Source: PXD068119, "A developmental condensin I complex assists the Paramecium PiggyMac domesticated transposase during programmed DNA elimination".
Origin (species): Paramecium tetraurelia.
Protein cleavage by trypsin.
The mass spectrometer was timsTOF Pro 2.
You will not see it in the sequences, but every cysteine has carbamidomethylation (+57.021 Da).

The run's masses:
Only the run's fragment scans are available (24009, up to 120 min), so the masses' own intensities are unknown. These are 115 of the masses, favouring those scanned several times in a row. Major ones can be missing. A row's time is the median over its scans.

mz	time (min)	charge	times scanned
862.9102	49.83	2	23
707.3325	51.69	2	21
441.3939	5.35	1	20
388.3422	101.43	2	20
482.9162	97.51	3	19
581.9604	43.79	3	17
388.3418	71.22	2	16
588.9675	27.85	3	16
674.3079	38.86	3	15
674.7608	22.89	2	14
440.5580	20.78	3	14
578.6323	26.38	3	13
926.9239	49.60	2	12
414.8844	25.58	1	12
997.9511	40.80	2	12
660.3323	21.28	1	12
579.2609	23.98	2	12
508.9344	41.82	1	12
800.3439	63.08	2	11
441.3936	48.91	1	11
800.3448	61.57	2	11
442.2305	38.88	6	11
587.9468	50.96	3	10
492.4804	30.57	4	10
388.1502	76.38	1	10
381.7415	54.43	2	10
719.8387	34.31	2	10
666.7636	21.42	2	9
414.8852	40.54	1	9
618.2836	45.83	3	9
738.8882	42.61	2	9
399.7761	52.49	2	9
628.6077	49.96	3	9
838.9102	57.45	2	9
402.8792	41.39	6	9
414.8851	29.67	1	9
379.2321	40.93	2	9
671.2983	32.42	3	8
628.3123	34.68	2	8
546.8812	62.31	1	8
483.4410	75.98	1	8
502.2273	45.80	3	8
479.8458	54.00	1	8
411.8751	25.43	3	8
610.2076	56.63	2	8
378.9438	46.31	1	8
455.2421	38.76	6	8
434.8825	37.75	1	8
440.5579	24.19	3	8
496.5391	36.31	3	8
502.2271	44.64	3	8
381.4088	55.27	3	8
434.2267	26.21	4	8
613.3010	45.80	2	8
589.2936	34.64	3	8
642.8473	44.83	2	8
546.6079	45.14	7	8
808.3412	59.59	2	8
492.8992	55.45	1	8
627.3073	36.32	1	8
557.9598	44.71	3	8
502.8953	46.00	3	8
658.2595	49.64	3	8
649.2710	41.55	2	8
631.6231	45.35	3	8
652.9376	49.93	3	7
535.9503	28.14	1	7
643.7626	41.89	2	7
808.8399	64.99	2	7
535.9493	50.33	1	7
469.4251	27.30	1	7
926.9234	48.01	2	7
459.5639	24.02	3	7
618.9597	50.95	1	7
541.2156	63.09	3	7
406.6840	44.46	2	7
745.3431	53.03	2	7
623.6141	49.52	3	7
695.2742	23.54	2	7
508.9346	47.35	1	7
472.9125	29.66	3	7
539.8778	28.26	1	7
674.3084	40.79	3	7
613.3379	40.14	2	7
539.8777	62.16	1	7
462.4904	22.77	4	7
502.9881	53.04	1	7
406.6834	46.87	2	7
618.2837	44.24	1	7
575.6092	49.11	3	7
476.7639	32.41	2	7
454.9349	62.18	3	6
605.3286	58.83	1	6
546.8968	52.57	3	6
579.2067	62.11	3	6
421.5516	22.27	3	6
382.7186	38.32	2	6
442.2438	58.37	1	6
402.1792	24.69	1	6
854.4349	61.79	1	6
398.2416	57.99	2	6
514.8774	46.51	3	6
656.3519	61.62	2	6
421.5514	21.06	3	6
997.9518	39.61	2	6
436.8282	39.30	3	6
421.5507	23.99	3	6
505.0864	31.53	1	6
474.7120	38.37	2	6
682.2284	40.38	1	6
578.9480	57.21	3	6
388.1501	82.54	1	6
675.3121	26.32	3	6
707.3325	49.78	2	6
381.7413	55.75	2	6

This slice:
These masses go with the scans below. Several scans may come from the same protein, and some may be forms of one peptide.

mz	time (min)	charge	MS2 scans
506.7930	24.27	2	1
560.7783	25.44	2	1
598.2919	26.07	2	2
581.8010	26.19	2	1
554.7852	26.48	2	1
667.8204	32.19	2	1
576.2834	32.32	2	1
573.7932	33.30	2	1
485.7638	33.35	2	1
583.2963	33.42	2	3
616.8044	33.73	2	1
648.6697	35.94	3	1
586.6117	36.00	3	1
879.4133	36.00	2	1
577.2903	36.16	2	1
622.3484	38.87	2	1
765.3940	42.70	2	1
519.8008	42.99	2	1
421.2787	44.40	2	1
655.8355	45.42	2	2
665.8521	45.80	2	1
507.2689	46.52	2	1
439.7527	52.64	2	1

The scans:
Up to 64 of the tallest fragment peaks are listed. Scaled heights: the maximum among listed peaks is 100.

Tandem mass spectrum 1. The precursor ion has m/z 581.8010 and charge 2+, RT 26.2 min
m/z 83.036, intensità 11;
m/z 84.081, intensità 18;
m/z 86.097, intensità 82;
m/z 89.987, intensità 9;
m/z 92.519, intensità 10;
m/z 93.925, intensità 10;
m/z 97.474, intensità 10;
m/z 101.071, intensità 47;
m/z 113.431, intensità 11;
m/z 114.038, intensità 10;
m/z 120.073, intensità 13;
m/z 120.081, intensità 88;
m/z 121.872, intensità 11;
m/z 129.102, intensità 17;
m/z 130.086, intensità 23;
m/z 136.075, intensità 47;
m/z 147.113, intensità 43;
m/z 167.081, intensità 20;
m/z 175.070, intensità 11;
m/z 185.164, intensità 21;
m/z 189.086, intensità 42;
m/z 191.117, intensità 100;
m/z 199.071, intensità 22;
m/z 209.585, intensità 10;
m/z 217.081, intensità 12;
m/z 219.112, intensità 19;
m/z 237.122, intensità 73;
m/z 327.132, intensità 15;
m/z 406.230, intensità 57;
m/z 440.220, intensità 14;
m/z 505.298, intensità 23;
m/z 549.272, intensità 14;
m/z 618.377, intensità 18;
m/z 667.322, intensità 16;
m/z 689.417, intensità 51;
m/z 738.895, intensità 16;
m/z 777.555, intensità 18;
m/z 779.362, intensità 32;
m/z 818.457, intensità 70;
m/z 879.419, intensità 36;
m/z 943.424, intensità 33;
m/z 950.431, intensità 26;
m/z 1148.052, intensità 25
Top candidate: DTQEALVATSK
Reliability: almost certain, 99%
Peak identities:
m/z 83.036, intensità 11 "none";
m/z 84.081, intensità 18 "Imm-K-NH3";
m/z 86.097, intensità 82 "Imm-L/I";
m/z 89.987, intensità 9 "none";
m/z 92.519, intensità 10 "none";
m/z 93.925, intensità 10 "none";
m/z 97.474, intensità 10 "none";
m/z 101.071, intensità 47 "Imm-Q";
m/z 113.431, intensità 11 "none";
m/z 114.038, intensità 10 "none";
m/z 120.073, intensità 13 "none";
m/z 120.081, intensità 88 "none";
m/z 121.872, intensità 11 "none";
m/z 129.102, intensità 17 "y1-H2O";
m/z 130.086, intensità 23 "y1-NH3";
m/z 136.075, intensità 47 "none";
m/z 147.113, intensità 43 "y1";
m/z 167.081, intensità 20 "none";
m/z 175.070, intensità 11 "none";
m/z 185.164, intensità 21 "none";
m/z 189.086, intensità 42 "a2";
m/z 191.117, intensità 100 "none";
m/z 199.071, intensità 22 "b2-H2O";
m/z 209.585, intensità 10 "none";
m/z 217.081, intensità 12 "b2";
m/z 219.112, intensità 19 "none";
m/z 237.122, intensità 73 "none";
m/z 327.132, intensità 15 "b3-H2O";
m/z 406.230, intensità 57 "y4";
m/z 440.220, intensità 14 "none";
m/z 505.298, intensità 23 "y5";
m/z 549.272, intensità 14 "none";
m/z 618.377, intensità 18 "y6";
m/z 667.322, intensità 16 "none";
m/z 689.417, intensità 51 "y7";
m/z 738.895, intensità 16 "none";
m/z 777.555, intensità 18 "none";
m/z 779.362, intensità 32 "none";
m/z 818.457, intensità 70 "y8";
m/z 879.419, intensità 36 "none";
m/z 943.424, intensità 33 "none";
m/z 950.431, intensità 26 "none";
m/z 1148.052, intensità 25 "none"

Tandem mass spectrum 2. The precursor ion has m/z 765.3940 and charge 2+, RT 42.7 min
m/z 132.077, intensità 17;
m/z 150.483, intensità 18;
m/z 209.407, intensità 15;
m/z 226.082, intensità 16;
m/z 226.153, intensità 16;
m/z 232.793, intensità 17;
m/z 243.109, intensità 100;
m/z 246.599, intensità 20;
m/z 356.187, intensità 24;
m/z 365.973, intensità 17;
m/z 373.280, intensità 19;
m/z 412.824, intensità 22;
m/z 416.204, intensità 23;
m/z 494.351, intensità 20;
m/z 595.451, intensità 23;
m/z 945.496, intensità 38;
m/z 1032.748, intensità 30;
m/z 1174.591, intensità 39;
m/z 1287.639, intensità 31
Top candidate: NQITQEQADELIK
Reliability: highly likely, 90%
Peak identities:
m/z 132.077, intensità 17 "none";
m/z 150.483, intensità 18 "none";
m/z 209.407, intensità 15 "none";
m/z 226.082, intensità 16 "b2-NH3";
m/z 226.153, intensità 16 "none";
m/z 232.793, intensità 17 "none";
m/z 243.109, intensità 100 "b2";
m/z 246.599, intensità 20 "none";
m/z 356.187, intensità 24 "none";
m/z 365.973, intensità 17 "none";
m/z 373.280, intensità 19 "y3";
m/z 412.824, intensità 22 "none";
m/z 416.204, intensità 23 "none";
m/z 494.351, intensità 20 "none";
m/z 595.451, intensità 23 "none";
m/z 945.496, intensità 38 "y8";
m/z 1032.748, intensità 30 "none";
m/z 1174.591, intensità 39 "y10";
m/z 1287.639, intensità 31 "none"

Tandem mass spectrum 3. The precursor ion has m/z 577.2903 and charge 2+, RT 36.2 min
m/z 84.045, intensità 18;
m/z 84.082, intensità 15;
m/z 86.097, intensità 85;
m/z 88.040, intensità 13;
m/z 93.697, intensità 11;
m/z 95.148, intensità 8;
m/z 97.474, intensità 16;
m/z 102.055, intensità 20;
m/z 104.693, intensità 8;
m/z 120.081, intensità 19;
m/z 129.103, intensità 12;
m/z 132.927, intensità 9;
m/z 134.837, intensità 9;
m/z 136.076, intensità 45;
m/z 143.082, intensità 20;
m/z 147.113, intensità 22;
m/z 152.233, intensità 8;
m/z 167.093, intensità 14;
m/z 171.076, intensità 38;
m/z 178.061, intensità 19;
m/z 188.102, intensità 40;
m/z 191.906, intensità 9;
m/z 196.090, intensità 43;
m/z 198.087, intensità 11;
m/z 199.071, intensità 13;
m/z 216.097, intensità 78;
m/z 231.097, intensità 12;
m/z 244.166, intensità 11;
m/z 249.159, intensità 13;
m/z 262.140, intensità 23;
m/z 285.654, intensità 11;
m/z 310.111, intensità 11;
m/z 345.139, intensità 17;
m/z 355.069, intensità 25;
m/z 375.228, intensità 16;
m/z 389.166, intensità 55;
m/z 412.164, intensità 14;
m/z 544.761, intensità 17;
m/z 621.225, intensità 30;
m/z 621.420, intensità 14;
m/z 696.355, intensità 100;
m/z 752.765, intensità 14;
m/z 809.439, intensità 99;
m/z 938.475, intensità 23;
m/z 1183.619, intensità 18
Top candidate: NTEIGTYIDK
Reliability: almost certain, 99%
Peak identities:
m/z 84.045, intensità 18 "Imm-E-H2O";
m/z 84.082, intensità 15 "Imm-K-NH3";
m/z 86.097, intensità 85 "Imm-L/I";
m/z 88.040, intensità 13 "Imm-D";
m/z 93.697, intensità 11 "none";
m/z 95.148, intensità 8 "none";
m/z 97.474, intensità 16 "none";
m/z 102.055, intensità 20 "Imm-E";
m/z 104.693, intensità 8 "none";
m/z 120.081, intensità 19 "none";
m/z 129.103, intensità 12 "y1-H2O";
m/z 132.927, intensità 9 "none";
m/z 134.837, intensità 9 "none";
m/z 136.076, intensità 45 "Imm-Y";
m/z 143.082, intensità 20 "none";
m/z 147.113, intensità 22 "y1";
m/z 152.233, intensità 8 "none";
m/z 167.093, intensità 14 "none";
m/z 171.076, intensità 38 "none";
m/z 178.061, intensità 19 "none";
m/z 188.102, intensità 40 "a2";
m/z 191.906, intensità 9 "none";
m/z 196.090, intensità 43 "none";
m/z 198.087, intensità 11 "b2-H2O";
m/z 199.071, intensità 13 "b2-NH3";
m/z 216.097, intensità 78 "b2";
m/z 231.097, intensità 12 "internal-TE";
m/z 244.166, intensità 11 "none";
m/z 249.159, intensità 13 "none";
m/z 262.140, intensità 23 "y2";
m/z 285.654, intensità 11 "none";
m/z 310.111, intensità 11 "none";
m/z 345.139, intensità 17 "b3";
m/z 355.069, intensità 25 "none";
m/z 375.228, intensità 16 "y3";
m/z 389.166, intensità 55 "none";
m/z 412.164, intensità 14 "none";
m/z 544.761, intensità 17 "none";
m/z 621.225, intensità 30 "none";
m/z 621.420, intensità 14 "none";
m/z 696.355, intensità 100 "y6";
m/z 752.765, intensità 14 "none";
m/z 809.439, intensità 99 "y7";
m/z 938.475, intensità 23 "y8";
m/z 1183.619, intensità 18 "none"

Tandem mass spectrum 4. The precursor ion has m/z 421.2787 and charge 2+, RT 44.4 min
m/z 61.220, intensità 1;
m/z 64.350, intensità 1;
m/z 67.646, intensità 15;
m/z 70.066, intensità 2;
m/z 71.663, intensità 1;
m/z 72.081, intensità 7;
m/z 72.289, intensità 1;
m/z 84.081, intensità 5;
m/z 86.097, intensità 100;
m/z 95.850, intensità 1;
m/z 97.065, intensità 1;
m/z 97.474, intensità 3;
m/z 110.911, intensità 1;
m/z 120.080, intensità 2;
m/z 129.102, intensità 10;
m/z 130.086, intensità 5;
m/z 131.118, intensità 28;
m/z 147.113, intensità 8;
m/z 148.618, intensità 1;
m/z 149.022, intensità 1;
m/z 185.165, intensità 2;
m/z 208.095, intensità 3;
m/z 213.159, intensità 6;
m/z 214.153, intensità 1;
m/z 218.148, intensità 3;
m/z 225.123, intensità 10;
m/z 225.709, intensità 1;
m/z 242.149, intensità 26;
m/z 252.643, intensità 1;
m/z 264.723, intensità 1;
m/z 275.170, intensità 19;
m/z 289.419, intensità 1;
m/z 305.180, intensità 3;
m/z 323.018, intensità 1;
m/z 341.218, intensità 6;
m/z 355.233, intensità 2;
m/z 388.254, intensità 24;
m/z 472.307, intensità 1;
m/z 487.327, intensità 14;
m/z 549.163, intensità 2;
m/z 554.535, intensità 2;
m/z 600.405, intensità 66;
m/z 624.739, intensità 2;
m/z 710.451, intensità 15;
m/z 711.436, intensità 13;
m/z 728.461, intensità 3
Top candidate: LQLVLGAK
Reliability: almost certain, 99%
Peak identities:
m/z 61.220, intensità 1 "none";
m/z 64.350, intensità 1 "none";
m/z 67.646, intensità 15 "none";
m/z 70.066, intensità 2 "none";
m/z 71.663, intensità 1 "none";
m/z 72.081, intensità 7 "Imm-V";
m/z 72.289, intensità 1 "none";
m/z 84.081, intensità 5 "Imm-K-NH3";
m/z 86.097, intensità 100 "Imm-L/I";
m/z 95.850, intensità 1 "none";
m/z 97.065, intensità 1 "none";
m/z 97.474, intensità 3 "none";
m/z 110.911, intensità 1 "none";
m/z 120.080, intensità 2 "none";
m/z 129.102, intensità 10 "y1-H2O";
m/z 130.086, intensità 5 "y1-NH3";
m/z 131.118, intensità 28 "none";
m/z 147.113, intensità 8 "y1";
m/z 148.618, intensità 1 "none";
m/z 149.022, intensità 1 "none";
m/z 185.165, intensità 2 "internal-LV-CO";
m/z 208.095, intensità 3 "none";
m/z 213.159, intensità 6 "internal-LV";
m/z 214.153, intensità 1 "a2";
m/z 218.148, intensità 3 "y2";
m/z 225.123, intensità 10 "b2-NH3";
m/z 225.709, intensità 1 "none";
m/z 242.149, intensità 26 "b2";
m/z 252.643, intensità 1 "none";
m/z 264.723, intensità 1 "none";
m/z 275.170, intensità 19 "y3";
m/z 289.419, intensità 1 "none";
m/z 305.180, intensità 3 "none";
m/z 323.018, intensità 1 "none";
m/z 341.218, intensità 6 "internal-QLV";
m/z 355.233, intensità 2 "b3";
m/z 388.254, intensità 24 "y4";
m/z 472.307, intensità 1 "none";
m/z 487.327, intensità 14 "y5";
m/z 549.163, intensità 2 "none";
m/z 554.535, intensità 2 "none";
m/z 600.405, intensità 66 "y6";
m/z 624.739, intensità 2 "none";
m/z 710.451, intensità 15 "none";
m/z 711.436, intensità 13 "y7-NH3";
m/z 728.461, intensità 3 "y7"

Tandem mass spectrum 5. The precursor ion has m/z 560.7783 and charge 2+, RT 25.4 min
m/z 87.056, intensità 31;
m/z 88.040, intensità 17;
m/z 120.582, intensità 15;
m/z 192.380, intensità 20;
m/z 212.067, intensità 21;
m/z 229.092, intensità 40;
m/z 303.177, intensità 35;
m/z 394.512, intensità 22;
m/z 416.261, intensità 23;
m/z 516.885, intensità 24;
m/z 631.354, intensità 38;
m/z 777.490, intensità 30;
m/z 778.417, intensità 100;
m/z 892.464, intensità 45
Top candidate: NNNFNTIAGR
Reliability: almost certain, 99%
Peak identities:
m/z 87.056, intensità 31 "a1";
m/z 88.040, intensità 17 "none";
m/z 120.582, intensità 15 "none";
m/z 192.380, intensità 20 "none";
m/z 212.067, intensità 21 "b2-NH3";
m/z 229.092, intensità 40 "b2";
m/z 303.177, intensità 35 "y3";
m/z 394.512, intensità 22 "none";
m/z 416.261, intensità 23 "y4";
m/z 516.885, intensità 24 "none";
m/z 631.354, intensità 38 "y6";
m/z 777.490, intensità 30 "none";
m/z 778.417, intensità 100 "y7";
m/z 892.464, intensità 45 "y8"

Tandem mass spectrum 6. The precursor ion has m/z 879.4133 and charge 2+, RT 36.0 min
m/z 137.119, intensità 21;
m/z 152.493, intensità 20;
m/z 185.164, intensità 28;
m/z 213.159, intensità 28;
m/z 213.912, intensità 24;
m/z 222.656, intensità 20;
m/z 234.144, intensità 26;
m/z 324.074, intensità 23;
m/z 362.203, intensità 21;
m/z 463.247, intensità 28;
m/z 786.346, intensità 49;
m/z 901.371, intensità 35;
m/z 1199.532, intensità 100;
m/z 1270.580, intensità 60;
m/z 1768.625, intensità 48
Top candidate: VLQM[Oxidation]AGIQDCYTQSK
Reliability: almost certain, 99%
Peak identities:
m/z 137.119, intensità 21 "none";
m/z 152.493, intensità 20 "none";
m/z 185.164, intensità 28 "a2";
m/z 213.159, intensità 28 "b2";
m/z 213.912, intensità 24 "none";
m/z 222.656, intensità 20 "none";
m/z 234.144, intensità 26 "y2";
m/z 324.074, intensità 23 "none";
m/z 362.203, intensità 21 "y3";
m/z 463.247, intensità 28 "y4";
m/z 786.346, intensità 49 "y6";
m/z 901.371, intensità 35 "y7";
m/z 1199.532, intensità 100 "y10";
m/z 1270.580, intensità 60 "y11";
m/z 1768.625, intensità 48 "none"

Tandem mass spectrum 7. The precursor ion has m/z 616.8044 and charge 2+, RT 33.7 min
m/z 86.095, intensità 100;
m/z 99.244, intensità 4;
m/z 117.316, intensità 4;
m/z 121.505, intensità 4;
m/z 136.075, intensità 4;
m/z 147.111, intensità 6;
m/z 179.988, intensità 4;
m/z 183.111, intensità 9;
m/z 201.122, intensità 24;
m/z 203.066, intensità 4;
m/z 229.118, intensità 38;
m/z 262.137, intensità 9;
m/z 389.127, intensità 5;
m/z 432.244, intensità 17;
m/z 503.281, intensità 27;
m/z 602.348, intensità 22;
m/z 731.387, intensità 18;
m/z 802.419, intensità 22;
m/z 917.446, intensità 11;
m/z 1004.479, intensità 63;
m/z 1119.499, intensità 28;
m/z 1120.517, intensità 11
Top candidate: IDSDAEVAGIDK
Reliability: almost certain, 99%
Peak identities:
m/z 86.095, intensità 100 "Imm-L/I";
m/z 99.244, intensità 4 "none";
m/z 117.316, intensità 4 "none";
m/z 121.505, intensità 4 "none";
m/z 136.075, intensità 4 "none";
m/z 147.111, intensità 6 "y1";
m/z 179.988, intensità 4 "none";
m/z 183.111, intensità 9 "none";
m/z 201.122, intensità 24 "a2";
m/z 203.066, intensità 4 "internal-DS";
m/z 229.118, intensità 38 "b2";
m/z 262.137, intensità 9 "y2";
m/z 389.127, intensità 5 "internal-DSDA";
m/z 432.244, intensità 17 "y4";
m/z 503.281, intensità 27 "y5";
m/z 602.348, intensità 22 "y6";
m/z 731.387, intensità 18 "y7";
m/z 802.419, intensità 22 "y8";
m/z 917.446, intensità 11 "y9";
m/z 1004.479, intensità 63 "y10";
m/z 1119.499, intensità 28 "y11";
m/z 1120.517, intensità 11 "none"

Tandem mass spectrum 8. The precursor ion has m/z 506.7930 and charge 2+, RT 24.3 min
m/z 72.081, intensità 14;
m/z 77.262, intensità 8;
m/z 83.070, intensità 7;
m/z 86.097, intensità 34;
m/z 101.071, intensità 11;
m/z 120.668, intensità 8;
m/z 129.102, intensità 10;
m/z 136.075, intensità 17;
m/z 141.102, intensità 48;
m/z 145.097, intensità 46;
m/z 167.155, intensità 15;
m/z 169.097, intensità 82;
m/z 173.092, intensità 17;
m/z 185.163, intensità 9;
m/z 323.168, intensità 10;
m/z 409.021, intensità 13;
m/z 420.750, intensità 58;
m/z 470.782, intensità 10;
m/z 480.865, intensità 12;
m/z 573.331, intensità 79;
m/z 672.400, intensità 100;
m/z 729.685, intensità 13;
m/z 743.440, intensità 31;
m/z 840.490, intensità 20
Top candidate: TAPAVGAAGGLK
Reliability: highly likely, 90%
Peak identities:
m/z 72.081, intensità 14 "Imm-V";
m/z 77.262, intensità 8 "none";
m/z 83.070, intensità 7 "none";
m/z 86.097, intensità 34 "Imm-L/I";
m/z 101.071, intensità 11 "none";
m/z 120.668, intensità 8 "none";
m/z 129.102, intensità 10 "y1-H2O";
m/z 136.075, intensità 17 "none";
m/z 141.102, intensità 48 "internal-AP-CO";
m/z 145.097, intensità 46 "a2";
m/z 167.155, intensità 15 "none";
m/z 169.097, intensità 82 "internal-AP";
m/z 173.092, intensità 17 "b2";
m/z 185.163, intensità 9 "none";
m/z 323.168, intensità 10 "b4-H2O";
m/z 409.021, intensità 13 "none";
m/z 420.750, intensità 58 "y10++";
m/z 470.782, intensità 10 "none";
m/z 480.865, intensità 12 "none";
m/z 573.331, intensità 79 "y7";
m/z 672.400, intensità 100 "y8";
m/z 729.685, intensità 13 "none";
m/z 743.440, intensità 31 "y9";
m/z 840.490, intensità 20 "y10"

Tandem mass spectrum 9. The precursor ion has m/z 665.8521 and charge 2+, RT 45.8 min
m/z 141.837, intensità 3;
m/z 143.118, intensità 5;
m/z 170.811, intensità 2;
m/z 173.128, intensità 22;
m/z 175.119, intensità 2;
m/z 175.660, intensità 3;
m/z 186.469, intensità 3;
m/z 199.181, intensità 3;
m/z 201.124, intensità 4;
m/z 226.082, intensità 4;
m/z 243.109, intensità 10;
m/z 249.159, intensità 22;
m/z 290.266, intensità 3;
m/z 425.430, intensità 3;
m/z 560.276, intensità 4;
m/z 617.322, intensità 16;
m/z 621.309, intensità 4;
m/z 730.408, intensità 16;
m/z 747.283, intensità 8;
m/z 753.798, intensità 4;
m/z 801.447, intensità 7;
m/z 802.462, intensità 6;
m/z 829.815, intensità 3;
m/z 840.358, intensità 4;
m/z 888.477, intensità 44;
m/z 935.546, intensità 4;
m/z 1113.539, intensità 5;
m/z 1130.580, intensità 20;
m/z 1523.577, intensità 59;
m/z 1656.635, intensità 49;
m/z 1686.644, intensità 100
Top candidate: SINQSALAEELR
Reliability: almost certain, 99%
Peak identities:
m/z 141.837, intensità 3 "none";
m/z 143.118, intensità 5 "none";
m/z 170.811, intensità 2 "none";
m/z 173.128, intensità 22 "a2";
m/z 175.119, intensità 2 "y1";
m/z 175.660, intensità 3 "none";
m/z 186.469, intensità 3 "none";
m/z 199.181, intensità 3 "none";
m/z 201.124, intensità 4 "b2";
m/z 226.082, intensità 4 "none";
m/z 243.109, intensità 10 "none";
m/z 249.159, intensità 22 "none";
m/z 290.266, intensità 3 "none";
m/z 425.430, intensità 3 "none";
m/z 560.276, intensità 4 "none";
m/z 617.322, intensità 16 "y5";
m/z 621.309, intensità 4 "none";
m/z 730.408, intensità 16 "y6";
m/z 747.283, intensità 8 "none";
m/z 753.798, intensità 4 "none";
m/z 801.447, intensità 7 "y7";
m/z 802.462, intensità 6 "none";
m/z 829.815, intensità 3 "none";
m/z 840.358, intensità 4 "none";
m/z 888.477, intensità 44 "y8";
m/z 935.546, intensità 4 "none";
m/z 1113.539, intensità 5 "none";
m/z 1130.580, intensità 20 "y10";
m/z 1523.577, intensità 59 "none";
m/z 1656.635, intensità 49 "none";
m/z 1686.644, intensità 100 "none"

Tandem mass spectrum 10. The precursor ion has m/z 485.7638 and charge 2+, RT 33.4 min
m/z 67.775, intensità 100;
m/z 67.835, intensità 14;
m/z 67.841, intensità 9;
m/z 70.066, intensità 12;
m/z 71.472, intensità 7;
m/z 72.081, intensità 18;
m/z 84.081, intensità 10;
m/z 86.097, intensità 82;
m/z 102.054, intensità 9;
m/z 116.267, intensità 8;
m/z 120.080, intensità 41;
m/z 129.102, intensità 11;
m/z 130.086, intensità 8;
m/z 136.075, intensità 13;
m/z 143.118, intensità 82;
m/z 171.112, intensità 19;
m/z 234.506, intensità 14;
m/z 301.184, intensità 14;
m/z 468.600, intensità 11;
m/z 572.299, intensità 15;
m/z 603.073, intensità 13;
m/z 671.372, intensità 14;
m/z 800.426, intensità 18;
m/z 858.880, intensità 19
Top candidate: GIEVGDVGPK
Reliability: highly likely, 90%
Peak identities:
m/z 67.775, intensità 100 "none";
m/z 67.835, intensità 14 "none";
m/z 67.841, intensità 9 "none";
m/z 70.066, intensità 12 "Imm-P";
m/z 71.472, intensità 7 "none";
m/z 72.081, intensità 18 "Imm-V";
m/z 84.081, intensità 10 "Imm-K-NH3";
m/z 86.097, intensità 82 "Imm-L/I";
m/z 102.054, intensità 9 "Imm-E";
m/z 116.267, intensità 8 "none";
m/z 120.080, intensità 41 "none";
m/z 129.102, intensità 11 "y1-H2O";
m/z 130.086, intensità 8 "y1-NH3";
m/z 136.075, intensità 13 "none";
m/z 143.118, intensità 82 "a2";
m/z 171.112, intensità 19 "b2";
m/z 234.506, intensità 14 "none";
m/z 301.184, intensità 14 "y3";
m/z 468.600, intensità 11 "none";
m/z 572.299, intensità 15 "y6";
m/z 603.073, intensità 13 "none";
m/z 671.372, intensità 14 "y7";
m/z 800.426, intensità 18 "y8";
m/z 858.880, intensità 19 "none"

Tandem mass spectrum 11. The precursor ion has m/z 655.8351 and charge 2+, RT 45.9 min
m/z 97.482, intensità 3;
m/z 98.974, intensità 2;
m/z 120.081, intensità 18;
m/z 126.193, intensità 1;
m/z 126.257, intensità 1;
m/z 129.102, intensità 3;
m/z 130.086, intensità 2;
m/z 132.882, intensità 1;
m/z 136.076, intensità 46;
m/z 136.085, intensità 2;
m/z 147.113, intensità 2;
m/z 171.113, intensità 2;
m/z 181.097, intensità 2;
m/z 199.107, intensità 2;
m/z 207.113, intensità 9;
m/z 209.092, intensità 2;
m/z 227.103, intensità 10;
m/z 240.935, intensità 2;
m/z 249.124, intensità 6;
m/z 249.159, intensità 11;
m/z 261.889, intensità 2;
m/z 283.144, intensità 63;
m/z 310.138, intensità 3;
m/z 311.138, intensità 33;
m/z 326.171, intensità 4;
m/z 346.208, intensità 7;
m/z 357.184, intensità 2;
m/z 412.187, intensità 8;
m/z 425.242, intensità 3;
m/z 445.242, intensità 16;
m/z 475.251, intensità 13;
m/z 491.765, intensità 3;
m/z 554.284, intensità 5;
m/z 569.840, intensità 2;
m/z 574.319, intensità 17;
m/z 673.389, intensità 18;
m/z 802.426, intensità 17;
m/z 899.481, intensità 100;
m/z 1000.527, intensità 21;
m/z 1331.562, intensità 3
Top candidate: YFTPEVVEQAK
Reliability: almost certain, 99%
Peak identities:
m/z 97.482, intensità 3 "none";
m/z 98.974, intensità 2 "none";
m/z 120.081, intensità 18 "Imm-F";
m/z 126.193, intensità 1 "none";
m/z 126.257, intensità 1 "none";
m/z 129.102, intensità 3 "y1-H2O";
m/z 130.086, intensità 2 "y1-NH3";
m/z 132.882, intensità 1 "none";
m/z 136.076, intensità 46 "Imm-Y";
m/z 136.085, intensità 2 "none";
m/z 147.113, intensità 2 "y1";
m/z 171.113, intensità 2 "internal-TP-CO";
m/z 181.097, intensità 2 "internal-TP-H2O";
m/z 199.107, intensità 2 "internal-TP";
m/z 207.113, intensità 9 "none";
m/z 209.092, intensità 2 "internal-PE-H2O";
m/z 227.103, intensità 10 "internal-PE";
m/z 240.935, intensità 2 "none";
m/z 249.124, intensità 6 "internal-FT";
m/z 249.159, intensità 11 "none";
m/z 261.889, intensità 2 "none";
m/z 283.144, intensità 63 "a2";
m/z 310.138, intensità 3 "none";
m/z 311.138, intensità 33 "b2";
m/z 326.171, intensità 4 "internal-PEV";
m/z 346.208, intensità 7 "y3";
m/z 357.184, intensità 2 "none";
m/z 412.187, intensità 8 "b3";
m/z 425.242, intensità 3 "internal-PEVV";
m/z 445.242, intensità 16 "none";
m/z 475.251, intensità 13 "y4";
m/z 491.765, intensità 3 "y9-H2O++";
m/z 554.284, intensità 5 "internal-PEVVE";
m/z 569.840, intensità 2 "none";
m/z 574.319, intensità 17 "y5";
m/z 673.389, intensità 18 "y6";
m/z 802.426, intensità 17 "y7";
m/z 899.481, intensità 100 "y8";
m/z 1000.527, intensità 21 "y9";
m/z 1331.562, intensità 3 "none"

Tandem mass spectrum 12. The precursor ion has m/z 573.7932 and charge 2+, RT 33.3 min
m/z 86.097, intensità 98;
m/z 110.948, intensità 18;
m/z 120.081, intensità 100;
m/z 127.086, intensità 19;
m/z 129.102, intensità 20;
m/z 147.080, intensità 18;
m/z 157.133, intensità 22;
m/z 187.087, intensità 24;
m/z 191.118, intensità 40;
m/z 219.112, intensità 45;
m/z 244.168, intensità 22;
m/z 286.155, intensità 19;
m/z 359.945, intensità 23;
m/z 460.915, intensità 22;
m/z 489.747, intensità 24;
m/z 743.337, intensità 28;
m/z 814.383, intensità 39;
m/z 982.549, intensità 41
Top candidate: FALACNPQPK isolated at M+1
Reliability: highly likely, 85%
Peak identities:
m/z 86.097, intensità 98 "Imm-L/I";
m/z 110.948, intensità 18 "none";
m/z 120.081, intensità 100 "Imm-F";
m/z 127.086, intensità 19 "none";
m/z 129.102, intensità 20 "y1-H2O";
m/z 147.080, intensità 18 "none";
m/z 157.133, intensità 22 "none";
m/z 187.087, intensità 24 "none";
m/z 191.118, intensità 40 "a2";
m/z 219.112, intensità 45 "b2";
m/z 244.168, intensità 22 "y2";
m/z 286.155, intensità 19 "none";
m/z 359.945, intensità 23 "none";
m/z 460.915, intensità 22 "none";
m/z 489.747, intensità 24 "none";
m/z 743.337, intensità 28 "y6";
m/z 814.383, intensità 39 "y7";
m/z 982.549, intensità 41 "none"

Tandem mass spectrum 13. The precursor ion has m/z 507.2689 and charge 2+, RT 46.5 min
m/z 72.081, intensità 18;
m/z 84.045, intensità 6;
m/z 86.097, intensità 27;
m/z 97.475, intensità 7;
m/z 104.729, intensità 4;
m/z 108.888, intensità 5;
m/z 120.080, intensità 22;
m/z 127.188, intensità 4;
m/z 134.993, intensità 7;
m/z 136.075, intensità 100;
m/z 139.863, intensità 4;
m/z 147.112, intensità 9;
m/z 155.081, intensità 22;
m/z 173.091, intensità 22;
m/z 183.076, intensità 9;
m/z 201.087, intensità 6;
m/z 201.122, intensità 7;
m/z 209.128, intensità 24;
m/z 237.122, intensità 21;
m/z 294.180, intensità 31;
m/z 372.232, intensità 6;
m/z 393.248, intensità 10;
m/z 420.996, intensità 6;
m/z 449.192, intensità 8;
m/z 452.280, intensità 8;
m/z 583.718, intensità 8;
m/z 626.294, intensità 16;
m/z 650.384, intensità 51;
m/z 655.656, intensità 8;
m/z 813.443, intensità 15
Top candidate: EAYGSIVFK
Reliability: almost certain, 99%
Peak identities:
m/z 72.081, intensità 18 "Imm-V";
m/z 84.045, intensità 6 "Imm-E-H2O";
m/z 86.097, intensità 27 "Imm-L/I";
m/z 97.475, intensità 7 "none";
m/z 104.729, intensità 4 "none";
m/z 108.888, intensità 5 "none";
m/z 120.080, intensità 22 "Imm-F";
m/z 127.188, intensità 4 "none";
m/z 134.993, intensità 7 "none";
m/z 136.075, intensità 100 "Imm-Y";
m/z 139.863, intensità 4 "none";
m/z 147.112, intensità 9 "y1";
m/z 155.081, intensità 22 "none";
m/z 173.091, intensità 22 "a2";
m/z 183.076, intensità 9 "b2-H2O";
m/z 201.087, intensità 6 "b2";
m/z 201.122, intensità 7 "internal-SI";
m/z 209.128, intensità 24 "none";
m/z 237.122, intensità 21 "none";
m/z 294.180, intensità 31 "y2";
m/z 372.232, intensità 6 "none";
m/z 393.248, intensità 10 "y3";
m/z 420.996, intensità 6 "none";
m/z 449.192, intensità 8 "none";
m/z 452.280, intensità 8 "none";
m/z 583.718, intensità 8 "none";
m/z 626.294, intensità 16 "none";
m/z 650.384, intensità 51 "y6";
m/z 655.656, intensità 8 "none";
m/z 813.443, intensità 15 "y7"

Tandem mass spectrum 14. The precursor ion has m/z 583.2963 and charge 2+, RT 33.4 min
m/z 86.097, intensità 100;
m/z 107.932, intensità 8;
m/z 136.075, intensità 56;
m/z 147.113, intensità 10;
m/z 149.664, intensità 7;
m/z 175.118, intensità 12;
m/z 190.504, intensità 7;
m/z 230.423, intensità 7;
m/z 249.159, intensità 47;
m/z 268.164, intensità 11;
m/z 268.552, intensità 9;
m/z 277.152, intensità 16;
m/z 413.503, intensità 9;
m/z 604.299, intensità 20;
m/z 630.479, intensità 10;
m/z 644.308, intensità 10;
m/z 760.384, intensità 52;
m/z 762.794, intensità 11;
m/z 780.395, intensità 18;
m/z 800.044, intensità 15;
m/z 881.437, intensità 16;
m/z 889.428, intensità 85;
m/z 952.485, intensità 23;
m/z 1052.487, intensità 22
Top candidate: IYEGVNSIDR
Reliability: highly likely, 90%
Peak identities:
m/z 86.097, intensità 100 "Imm-L/I";
m/z 107.932, intensità 8 "none";
m/z 136.075, intensità 56 "Imm-Y";
m/z 147.113, intensità 10 "none";
m/z 149.664, intensità 7 "none";
m/z 175.118, intensità 12 "y1";
m/z 190.504, intensità 7 "none";
m/z 230.423, intensità 7 "none";
m/z 249.159, intensità 47 "a2";
m/z 268.164, intensità 11 "none";
m/z 268.552, intensità 9 "none";
m/z 277.152, intensità 16 "b2";
m/z 413.503, intensità 9 "none";
m/z 604.299, intensità 20 "y5";
m/z 630.479, intensità 10 "none";
m/z 644.308, intensità 10 "none";
m/z 760.384, intensità 52 "y7";
m/z 762.794, intensità 11 "none";
m/z 780.395, intensità 18 "none";
m/z 800.044, intensità 15 "none";
m/z 881.437, intensità 16 "none";
m/z 889.428, intensità 85 "y8";
m/z 952.485, intensità 23 "none";
m/z 1052.487, intensità 22 "y9"

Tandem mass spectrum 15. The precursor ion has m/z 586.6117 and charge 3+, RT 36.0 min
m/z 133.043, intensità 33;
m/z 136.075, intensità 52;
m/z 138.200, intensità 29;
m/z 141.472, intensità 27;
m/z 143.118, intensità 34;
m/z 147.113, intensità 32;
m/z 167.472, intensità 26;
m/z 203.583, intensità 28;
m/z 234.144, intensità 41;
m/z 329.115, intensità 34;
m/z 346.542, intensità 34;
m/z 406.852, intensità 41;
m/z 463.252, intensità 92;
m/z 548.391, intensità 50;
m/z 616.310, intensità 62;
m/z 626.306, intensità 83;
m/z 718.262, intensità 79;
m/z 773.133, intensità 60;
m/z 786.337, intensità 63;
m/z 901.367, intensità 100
Same neutral mass as scan 6, in a different charge state and at about the same time. Recurring here: that scan's y2, y4, y6 and y7.
Top candidate: VLQM[Oxidation]AGIQDCYTQSK
Reliability: almost certain, 99%
Peak identities:
m/z 133.043, intensità 33 "Imm-C(cam)";
m/z 136.075, intensità 52 "Imm-Y";
m/z 138.200, intensità 29 "none";
m/z 141.472, intensità 27 "none";
m/z 143.118, intensità 34 "none";
m/z 147.113, intensità 32 "y1";
m/z 167.472, intensità 26 "none";
m/z 203.583, intensità 28 "none";
m/z 234.144, intensità 41 "y2";
m/z 329.115, intensità 34 "none";
m/z 346.542, intensità 34 "none";
m/z 406.852, intensità 41 "none";
m/z 463.252, intensità 92 "y4";
m/z 548.391, intensità 50 "none";
m/z 616.310, intensità 62 "b6";
m/z 626.306, intensità 83 "y5";
m/z 718.262, intensità 79 "none";
m/z 773.133, intensità 60 "none";
m/z 786.337, intensità 63 "y6";
m/z 901.367, intensità 100 "y7"

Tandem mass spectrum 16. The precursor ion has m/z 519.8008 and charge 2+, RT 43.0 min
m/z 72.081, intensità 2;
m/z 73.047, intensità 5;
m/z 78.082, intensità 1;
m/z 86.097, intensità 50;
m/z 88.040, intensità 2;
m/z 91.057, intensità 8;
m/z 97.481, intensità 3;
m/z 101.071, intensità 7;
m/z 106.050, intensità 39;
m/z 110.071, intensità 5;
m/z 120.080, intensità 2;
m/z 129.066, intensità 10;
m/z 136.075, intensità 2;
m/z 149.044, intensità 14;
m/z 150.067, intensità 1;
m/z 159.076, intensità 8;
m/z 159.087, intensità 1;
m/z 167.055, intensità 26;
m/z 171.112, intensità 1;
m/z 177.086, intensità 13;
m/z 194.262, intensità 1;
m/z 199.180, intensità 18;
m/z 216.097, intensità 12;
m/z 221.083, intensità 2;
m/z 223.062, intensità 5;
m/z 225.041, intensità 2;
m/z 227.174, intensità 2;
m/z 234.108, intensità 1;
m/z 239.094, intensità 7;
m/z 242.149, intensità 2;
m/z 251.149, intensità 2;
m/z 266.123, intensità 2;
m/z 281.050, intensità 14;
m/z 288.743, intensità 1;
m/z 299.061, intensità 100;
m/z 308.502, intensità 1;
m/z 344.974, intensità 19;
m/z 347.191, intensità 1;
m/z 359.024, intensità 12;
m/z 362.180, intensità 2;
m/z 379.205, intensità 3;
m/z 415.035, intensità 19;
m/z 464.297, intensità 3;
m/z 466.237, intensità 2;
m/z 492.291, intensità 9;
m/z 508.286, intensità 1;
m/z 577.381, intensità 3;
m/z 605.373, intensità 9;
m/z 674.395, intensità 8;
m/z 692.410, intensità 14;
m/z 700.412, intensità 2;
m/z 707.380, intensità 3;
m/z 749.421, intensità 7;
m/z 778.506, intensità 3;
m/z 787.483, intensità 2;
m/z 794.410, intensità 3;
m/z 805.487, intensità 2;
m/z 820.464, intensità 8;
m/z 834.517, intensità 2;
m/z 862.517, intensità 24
Top candidate: LIQHLSLGAS
Reliability: almost certain, 99%
Peak identities:
m/z 72.081, intensità 2 "none";
m/z 73.047, intensità 5 "none";
m/z 78.082, intensità 1 "none";
m/z 86.097, intensità 50 "Imm-L/I";
m/z 88.040, intensità 2 "y1-H2O";
m/z 91.057, intensità 8 "none";
m/z 97.481, intensità 3 "none";
m/z 101.071, intensità 7 "Imm-Q";
m/z 106.050, intensità 39 "y1";
m/z 110.071, intensità 5 "Imm-H";
m/z 120.080, intensità 2 "none";
m/z 129.066, intensità 10 "internal-GA";
m/z 136.075, intensità 2 "none";
m/z 149.044, intensità 14 "none";
m/z 150.067, intensità 1 "none";
m/z 159.076, intensità 8 "y2-H2O";
m/z 159.087, intensità 1 "none";
m/z 167.055, intensità 26 "none";
m/z 171.112, intensità 1 "internal-LG";
m/z 177.086, intensità 13 "y2";
m/z 194.262, intensità 1 "none";
m/z 199.180, intensità 18 "a2";
m/z 216.097, intensità 12 "y3-H2O";
m/z 221.083, intensità 2 "none";
m/z 223.062, intensità 5 "none";
m/z 225.041, intensità 2 "none";
m/z 227.174, intensità 2 "b2";
m/z 234.108, intensità 1 "y3";
m/z 239.094, intensità 7 "none";
m/z 242.149, intensità 2 "internal-IQ";
m/z 251.149, intensità 2 "internal-HL";
m/z 266.123, intensità 2 "internal-QH";
m/z 281.050, intensità 14 "none";
m/z 288.743, intensità 1 "none";
m/z 299.061, intensità 100 "none";
m/z 308.502, intensità 1 "none";
m/z 344.974, intensità 19 "none";
m/z 347.191, intensità 1 "y4";
m/z 359.024, intensità 12 "none";
m/z 362.180, intensità 2 "none";
m/z 379.205, intensità 3 "internal-IQH";
m/z 415.035, intensità 19 "none";
m/z 464.297, intensità 3 "a4";
m/z 466.237, intensità 2 "internal-QHLS";
m/z 492.291, intensità 9 "b4";
m/z 508.286, intensità 1 "none";
m/z 577.381, intensità 3 "a5";
m/z 605.373, intensità 9 "b5";
m/z 674.395, intensità 8 "b6-H2O";
m/z 692.410, intensità 14 "b6";
m/z 700.412, intensità 2 "none";
m/z 707.380, intensità 3 "none";
m/z 749.421, intensità 7 "none";
m/z 778.506, intensità 3 "none";
m/z 787.483, intensità 2 "b7-H2O";
m/z 794.410, intensità 3 "y8-H2O";
m/z 805.487, intensità 2 "b7";
m/z 820.464, intensità 8 "none";
m/z 834.517, intensità 2 "a8";
m/z 862.517, intensità 24 "b8"

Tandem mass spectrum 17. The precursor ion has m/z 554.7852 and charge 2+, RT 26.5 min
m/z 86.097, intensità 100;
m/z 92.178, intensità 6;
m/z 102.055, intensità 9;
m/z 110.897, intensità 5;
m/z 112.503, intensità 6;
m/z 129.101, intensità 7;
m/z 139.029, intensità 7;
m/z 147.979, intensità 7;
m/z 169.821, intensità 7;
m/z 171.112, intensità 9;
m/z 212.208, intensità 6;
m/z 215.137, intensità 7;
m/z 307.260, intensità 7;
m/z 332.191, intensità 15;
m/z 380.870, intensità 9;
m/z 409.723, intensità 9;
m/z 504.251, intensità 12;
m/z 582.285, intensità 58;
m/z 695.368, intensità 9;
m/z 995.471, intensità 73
Top candidate: IGENISYGQK
Reliability: almost certain, 99%
Peak identities:
m/z 86.097, intensità 100 "Imm-L/I";
m/z 92.178, intensità 6 "none";
m/z 102.055, intensità 9 "Imm-E";
m/z 110.897, intensità 5 "none";
m/z 112.503, intensità 6 "none";
m/z 129.101, intensità 7 "y1-H2O";
m/z 139.029, intensità 7 "none";
m/z 147.979, intensità 7 "none";
m/z 169.821, intensità 7 "none";
m/z 171.112, intensità 9 "b2";
m/z 212.208, intensità 6 "none";
m/z 215.137, intensità 7 "none";
m/z 307.260, intensità 7 "none";
m/z 332.191, intensità 15 "y3";
m/z 380.870, intensità 9 "none";
m/z 409.723, intensità 9 "none";
m/z 504.251, intensità 12 "none";
m/z 582.285, intensità 58 "y5";
m/z 695.368, intensità 9 "y6";
m/z 995.471, intensità 73 "y9"

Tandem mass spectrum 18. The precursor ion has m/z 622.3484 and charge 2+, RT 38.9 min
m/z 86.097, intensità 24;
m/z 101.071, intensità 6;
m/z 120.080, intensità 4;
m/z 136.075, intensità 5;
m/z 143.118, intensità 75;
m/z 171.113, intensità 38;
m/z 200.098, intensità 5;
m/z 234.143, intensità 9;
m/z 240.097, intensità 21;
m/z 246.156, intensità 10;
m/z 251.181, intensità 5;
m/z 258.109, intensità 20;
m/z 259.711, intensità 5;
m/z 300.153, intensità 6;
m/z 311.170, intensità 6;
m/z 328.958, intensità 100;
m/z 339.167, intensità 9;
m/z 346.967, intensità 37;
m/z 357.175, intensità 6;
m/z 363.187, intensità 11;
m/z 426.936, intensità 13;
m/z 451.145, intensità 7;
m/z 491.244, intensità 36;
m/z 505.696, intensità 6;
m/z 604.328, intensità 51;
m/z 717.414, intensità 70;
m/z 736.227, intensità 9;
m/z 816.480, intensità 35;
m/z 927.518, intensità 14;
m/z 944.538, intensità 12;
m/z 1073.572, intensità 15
Top candidate: AVEQVLIQESK
Reliability: almost certain, 99%
Peak identities:
m/z 86.097, intensità 24 "Imm-L/I";
m/z 101.071, intensità 6 "Imm-Q";
m/z 120.080, intensità 4 "none";
m/z 136.075, intensità 5 "none";
m/z 143.118, intensità 75 "a2";
m/z 171.113, intensità 38 "b2";
m/z 200.098, intensità 5 "none";
m/z 234.143, intensità 9 "y2";
m/z 240.097, intensità 21 "internal-EQ-H2O";
m/z 246.156, intensità 10 "none";
m/z 251.181, intensità 5 "none";
m/z 258.109, intensità 20 "internal-EQ";
m/z 259.711, intensità 5 "none";
m/z 300.153, intensità 6 "b3";
m/z 311.170, intensità 6 "none";
m/z 328.958, intensità 100 "none";
m/z 339.167, intensità 9 "internal-VEQ-H2O";
m/z 346.967, intensità 37 "none";
m/z 357.175, intensità 6 "internal-VEQ";
m/z 363.187, intensità 11 "y3";
m/z 426.936, intensità 13 "none";
m/z 451.145, intensità 7 "none";
m/z 491.244, intensità 36 "y4";
m/z 505.696, intensità 6 "none";
m/z 604.328, intensità 51 "y5";
m/z 717.414, intensità 70 "y6";
m/z 736.227, intensità 9 "none";
m/z 816.480, intensità 35 "y7";
m/z 927.518, intensità 14 "y8-NH3";
m/z 944.538, intensità 12 "y8";
m/z 1073.572, intensità 15 "y9"

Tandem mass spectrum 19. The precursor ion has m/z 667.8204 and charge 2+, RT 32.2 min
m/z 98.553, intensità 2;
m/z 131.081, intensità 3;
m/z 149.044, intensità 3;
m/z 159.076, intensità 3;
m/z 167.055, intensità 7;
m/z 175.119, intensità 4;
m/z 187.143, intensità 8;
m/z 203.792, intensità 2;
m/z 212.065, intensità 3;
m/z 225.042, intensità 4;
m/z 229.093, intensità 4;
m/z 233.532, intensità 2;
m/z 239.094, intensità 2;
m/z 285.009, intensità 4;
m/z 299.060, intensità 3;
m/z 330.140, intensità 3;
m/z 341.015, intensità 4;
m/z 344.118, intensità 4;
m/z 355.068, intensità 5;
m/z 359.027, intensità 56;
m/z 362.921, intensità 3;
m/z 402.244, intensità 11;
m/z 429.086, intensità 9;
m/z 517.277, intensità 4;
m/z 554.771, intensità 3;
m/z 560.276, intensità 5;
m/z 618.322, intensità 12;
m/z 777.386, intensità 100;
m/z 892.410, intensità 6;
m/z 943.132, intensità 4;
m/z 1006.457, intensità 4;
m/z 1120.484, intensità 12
Top candidate: LTNNDPYDNIR
Reliability: almost certain, 99%
Peak identities:
m/z 98.553, intensità 2 "none";
m/z 131.081, intensità 3 "none";
m/z 149.044, intensità 3 "none";
m/z 159.076, intensità 3 "none";
m/z 167.055, intensità 7 "none";
m/z 175.119, intensità 4 "y1";
m/z 187.143, intensità 8 "a2";
m/z 203.792, intensità 2 "none";
m/z 212.065, intensità 3 "none";
m/z 225.042, intensità 4 "none";
m/z 229.093, intensità 4 "internal-NN";
m/z 233.532, intensità 2 "none";
m/z 239.094, intensità 2 "none";
m/z 285.009, intensità 4 "none";
m/z 299.060, intensità 3 "none";
m/z 330.140, intensità 3 "internal-TNN";
m/z 341.015, intensità 4 "none";
m/z 344.118, intensità 4 "internal-NND";
m/z 355.068, intensità 5 "none";
m/z 359.027, intensità 56 "none";
m/z 362.921, intensità 3 "none";
m/z 402.244, intensità 11 "y3";
m/z 429.086, intensità 9 "none";
m/z 517.277, intensità 4 "y4";
m/z 554.771, intensità 3 "none";
m/z 560.276, intensità 5 "none";
m/z 618.322, intensità 12 "none";
m/z 777.386, intensità 100 "y6";
m/z 892.410, intensità 6 "y7";
m/z 943.132, intensità 4 "none";
m/z 1006.457, intensità 4 "y8";
m/z 1120.484, intensità 12 "y9"

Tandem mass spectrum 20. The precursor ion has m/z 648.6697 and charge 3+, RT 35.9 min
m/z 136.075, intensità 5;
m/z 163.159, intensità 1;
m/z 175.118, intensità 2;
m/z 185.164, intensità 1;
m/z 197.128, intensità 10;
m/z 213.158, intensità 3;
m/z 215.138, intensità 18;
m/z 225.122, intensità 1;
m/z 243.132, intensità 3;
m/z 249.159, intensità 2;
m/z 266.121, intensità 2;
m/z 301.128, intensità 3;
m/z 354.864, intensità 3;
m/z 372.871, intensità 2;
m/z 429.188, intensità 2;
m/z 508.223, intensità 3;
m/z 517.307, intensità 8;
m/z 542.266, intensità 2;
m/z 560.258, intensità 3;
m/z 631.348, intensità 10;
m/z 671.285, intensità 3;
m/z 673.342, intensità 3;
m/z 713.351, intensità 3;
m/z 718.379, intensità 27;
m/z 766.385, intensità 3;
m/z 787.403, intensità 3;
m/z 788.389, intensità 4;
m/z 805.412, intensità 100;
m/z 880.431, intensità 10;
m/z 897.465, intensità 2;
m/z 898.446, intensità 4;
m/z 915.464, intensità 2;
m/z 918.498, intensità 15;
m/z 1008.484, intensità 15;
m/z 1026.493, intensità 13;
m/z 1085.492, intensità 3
Top candidate: EILYHQNQISSNTQLR
Reliability: almost certain, 99%
Peak identities:
m/z 136.075, intensità 5 "Imm-Y";
m/z 163.159, intensità 1 "none";
m/z 175.118, intensità 2 "y1";
m/z 185.164, intensità 1 "none";
m/z 197.128, intensità 10 "none";
m/z 213.158, intensità 3 "none";
m/z 215.138, intensità 18 "a2";
m/z 225.122, intensità 1 "b2-H2O";
m/z 243.132, intensità 3 "b2";
m/z 249.159, intensità 2 "none";
m/z 266.121, intensità 2 "internal-HQ";
m/z 301.128, intensità 3 "internal-YH";
m/z 354.864, intensità 3 "none";
m/z 372.871, intensità 2 "none";
m/z 429.188, intensità 2 "internal-YHQ";
m/z 508.223, intensità 3 "internal-HQNQ";
m/z 517.307, intensità 8 "y4";
m/z 542.266, intensità 2 "internal-LYHQ";
m/z 560.258, intensità 3 "none";
m/z 631.348, intensità 10 "y5";
m/z 671.285, intensità 3 "none";
m/z 673.342, intensità 3 "none";
m/z 713.351, intensità 3 "none";
m/z 718.379, intensità 27 "y6";
m/z 766.385, intensità 3 "b6-H2O";
m/z 787.403, intensità 3 "y7-H2O";
m/z 788.389, intensità 4 "y7-NH3";
m/z 805.412, intensità 100 "y7";
m/z 880.431, intensità 10 "b7-H2O";
m/z 897.465, intensità 2 "none";
m/z 898.446, intensità 4 "none";
m/z 915.464, intensità 2 "none";
m/z 918.498, intensità 15 "y8";
m/z 1008.484, intensità 15 "b8-H2O";
m/z 1026.493, intensità 13 "b8";
m/z 1085.492, intensità 3 "none"

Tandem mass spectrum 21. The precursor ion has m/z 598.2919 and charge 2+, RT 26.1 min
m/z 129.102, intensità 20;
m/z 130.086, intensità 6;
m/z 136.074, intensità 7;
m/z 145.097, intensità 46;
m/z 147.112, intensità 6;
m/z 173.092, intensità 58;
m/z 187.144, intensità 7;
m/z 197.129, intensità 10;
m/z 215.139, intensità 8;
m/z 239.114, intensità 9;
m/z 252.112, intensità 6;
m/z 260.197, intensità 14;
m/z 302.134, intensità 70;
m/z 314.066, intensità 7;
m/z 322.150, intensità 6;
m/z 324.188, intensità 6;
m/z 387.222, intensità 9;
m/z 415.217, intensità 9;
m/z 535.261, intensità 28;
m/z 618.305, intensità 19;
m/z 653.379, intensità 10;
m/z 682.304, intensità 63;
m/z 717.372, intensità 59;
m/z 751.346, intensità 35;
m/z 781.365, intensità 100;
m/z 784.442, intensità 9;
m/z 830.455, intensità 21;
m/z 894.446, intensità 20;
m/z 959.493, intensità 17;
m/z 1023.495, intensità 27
Top candidate: TAEIVM[Oxidation]NVM[Oxidation]R
Reliability: almost certain, 98%
Peak identities:
m/z 129.102, intensità 20 "none";
m/z 130.086, intensità 6 "none";
m/z 136.074, intensità 7 "none";
m/z 145.097, intensità 46 "a2";
m/z 147.112, intensità 6 "none";
m/z 173.092, intensità 58 "b2";
m/z 187.144, intensità 7 "none";
m/z 197.129, intensità 10 "none";
m/z 215.139, intensità 8 "none";
m/z 239.114, intensità 9 "none";
m/z 252.112, intensità 6 "none";
m/z 260.197, intensità 14 "none";
m/z 302.134, intensità 70 "b3";
m/z 314.066, intensità 7 "none";
m/z 322.150, intensità 6 "y2";
m/z 324.188, intensità 6 "none";
m/z 387.222, intensità 9 "a4";
m/z 415.217, intensità 9 "b4";
m/z 535.261, intensità 28 "y4";
m/z 618.305, intensità 19 "none";
m/z 653.379, intensità 10 "none";
m/z 682.304, intensità 63 "y5";
m/z 717.372, intensità 59 "y6-CH4SO";
m/z 751.346, intensità 35 "none";
m/z 781.365, intensità 100 "y6";
m/z 784.442, intensità 9 "none";
m/z 830.455, intensità 21 "y7-CH4SO";
m/z 894.446, intensità 20 "y7";
m/z 959.493, intensità 17 "y8-CH4SO";
m/z 1023.495, intensità 27 "y8"

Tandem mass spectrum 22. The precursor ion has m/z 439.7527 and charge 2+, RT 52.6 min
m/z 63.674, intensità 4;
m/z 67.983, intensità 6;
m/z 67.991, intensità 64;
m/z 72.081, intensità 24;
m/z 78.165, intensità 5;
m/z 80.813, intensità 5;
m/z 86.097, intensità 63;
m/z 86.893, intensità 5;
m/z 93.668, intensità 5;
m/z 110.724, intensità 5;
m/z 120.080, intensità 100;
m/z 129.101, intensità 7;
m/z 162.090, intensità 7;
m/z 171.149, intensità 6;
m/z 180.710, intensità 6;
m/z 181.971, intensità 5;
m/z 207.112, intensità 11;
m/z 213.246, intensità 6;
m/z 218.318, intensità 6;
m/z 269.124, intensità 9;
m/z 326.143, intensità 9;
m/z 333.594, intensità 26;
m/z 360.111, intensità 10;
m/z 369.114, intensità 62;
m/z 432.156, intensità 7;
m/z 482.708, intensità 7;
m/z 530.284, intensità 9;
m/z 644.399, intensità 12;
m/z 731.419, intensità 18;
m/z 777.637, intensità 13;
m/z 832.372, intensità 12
Top candidate: no reliable match

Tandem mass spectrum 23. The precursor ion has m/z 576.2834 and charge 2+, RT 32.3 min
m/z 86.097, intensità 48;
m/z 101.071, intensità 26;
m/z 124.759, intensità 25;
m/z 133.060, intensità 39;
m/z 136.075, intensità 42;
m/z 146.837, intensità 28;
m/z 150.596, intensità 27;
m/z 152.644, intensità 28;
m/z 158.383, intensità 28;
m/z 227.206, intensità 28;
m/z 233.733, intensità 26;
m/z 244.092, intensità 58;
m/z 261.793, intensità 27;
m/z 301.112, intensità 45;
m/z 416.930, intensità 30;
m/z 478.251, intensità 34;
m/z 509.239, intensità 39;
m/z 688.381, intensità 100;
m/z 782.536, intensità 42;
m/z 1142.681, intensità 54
Top candidate: DQGYPETLTK
Reliability: about even, 50%
Peak identities:
m/z 86.097, intensità 48 "Imm-L/I";
m/z 101.071, intensità 26 "Imm-Q";
m/z 124.759, intensità 25 "none";
m/z 133.060, intensità 39 "none";
m/z 136.075, intensità 42 "Imm-Y";
m/z 146.837, intensità 28 "none";
m/z 150.596, intensità 27 "none";
m/z 152.644, intensità 28 "none";
m/z 158.383, intensità 28 "none";
m/z 227.206, intensità 28 "none";
m/z 233.733, intensità 26 "none";
m/z 244.092, intensità 58 "b2";
m/z 261.793, intensità 27 "none";
m/z 301.112, intensità 45 "b3";
m/z 416.930, intensità 30 "none";
m/z 478.251, intensità 34 "none";
m/z 509.239, intensità 39 "none";
m/z 688.381, intensità 100 "y6";
m/z 782.536, intensità 42 "none";
m/z 1142.681, intensità 54 "none"

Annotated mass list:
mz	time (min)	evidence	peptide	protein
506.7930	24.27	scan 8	TAPAVGAAGGLK	Histone H3-1 (Q0KKV9)
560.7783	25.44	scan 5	NNNFNTIAGR	Uncharacterized protein (A0C372)
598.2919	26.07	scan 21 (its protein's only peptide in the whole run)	TAEIVM[Oxidation]NVM[Oxidation]R	Uncharacterized protein (A0CIH8) (rests on one peptide)
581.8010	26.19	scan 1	DTQEALVATSK	Nop domain-containing protein (A0BPW0)
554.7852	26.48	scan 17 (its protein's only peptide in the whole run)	IGENISYGQK	SCP domain-containing protein (A0CTI5) (rests on one peptide)
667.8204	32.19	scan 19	LTNNDPYDNIR	Uncharacterized protein (A0C372)
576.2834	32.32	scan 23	DQGYPETLTK (uncertain)	leucine--tRNA ligase (A0BIY8), if the peptide is right
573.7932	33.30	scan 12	FALACNPQPK isolated at M+1	Uncharacterized protein (A0C372)
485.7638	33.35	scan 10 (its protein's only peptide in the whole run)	GIEVGDVGPK	acyl-CoA oxidase (A0ECH9) (rests on one peptide)
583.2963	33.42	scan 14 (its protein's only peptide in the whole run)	IYEGVNSIDR	Dynein heavy chain AAA module D4 domain-containing protein (A0CWH0) (rests on one peptide)
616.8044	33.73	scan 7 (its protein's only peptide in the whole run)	IDSDAEVAGIDK	Ammonium transporter AmtB-like domain-containing protein (A0DZ27) (rests on one peptide)
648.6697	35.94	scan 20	EILYHQNQISSNTQLR	Trichocyst matrix protein (A0CM55)
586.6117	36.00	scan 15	VLQM[Oxidation]AGIQDCYTQSK	Small ribosomal subunit protein uS5 (A0BKM4)
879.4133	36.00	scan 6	VLQM[Oxidation]AGIQDCYTQSK	Small ribosomal subunit protein uS5 (A0BKM4)
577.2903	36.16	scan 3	NTEIGTYIDK	Uncharacterized protein (A0BPX0)
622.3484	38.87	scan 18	AVEQVLIQESK	Uncharacterized protein (A0C372)
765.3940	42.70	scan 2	NQITQEQADELIK	Phosphagen kinase C-terminal domain-containing protein (A0DI85)
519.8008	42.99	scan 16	LIQHLSLGAS	Trichocyst matrix protein (A0CM55)
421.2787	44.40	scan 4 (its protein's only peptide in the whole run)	LQLVLGAK	40S ribosomal protein S27 (A0BEL6) (rests on one peptide)
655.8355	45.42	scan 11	YFTPEVVEQAK	Phosphagen kinase C-terminal domain-containing protein (A0DI85)
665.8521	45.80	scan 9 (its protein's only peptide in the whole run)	SINQSALAEELR	V-type proton ATPase subunit a (Q3SDD0) (rests on one peptide)
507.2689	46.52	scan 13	EAYGSIVFK	Uncharacterized protein (A0C372)
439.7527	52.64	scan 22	not assigned	-

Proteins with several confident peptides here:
- Scans 2 and 11: 2 peptides of Phosphagen kinase C-terminal domain-containing protein (GSPATT00017123001, A0DI85). These scans cover residues 45-55 and 189-201 of its 388 residues.
- Scans 5, 12, 13, 18 and 19: 5 peptides of Uncharacterized protein (GSPATT00034717001, A0C372). These scans cover residues 195-204, 621-631, 895-903, 1169-1178 and 1184-1194 of its 1475 residues.
- Scans 16 and 20: 2 peptides of Trichocyst matrix protein (GSPATT00008351001, A0CM55). These scans cover residues 136-151 and 213-222 of its 402 residues.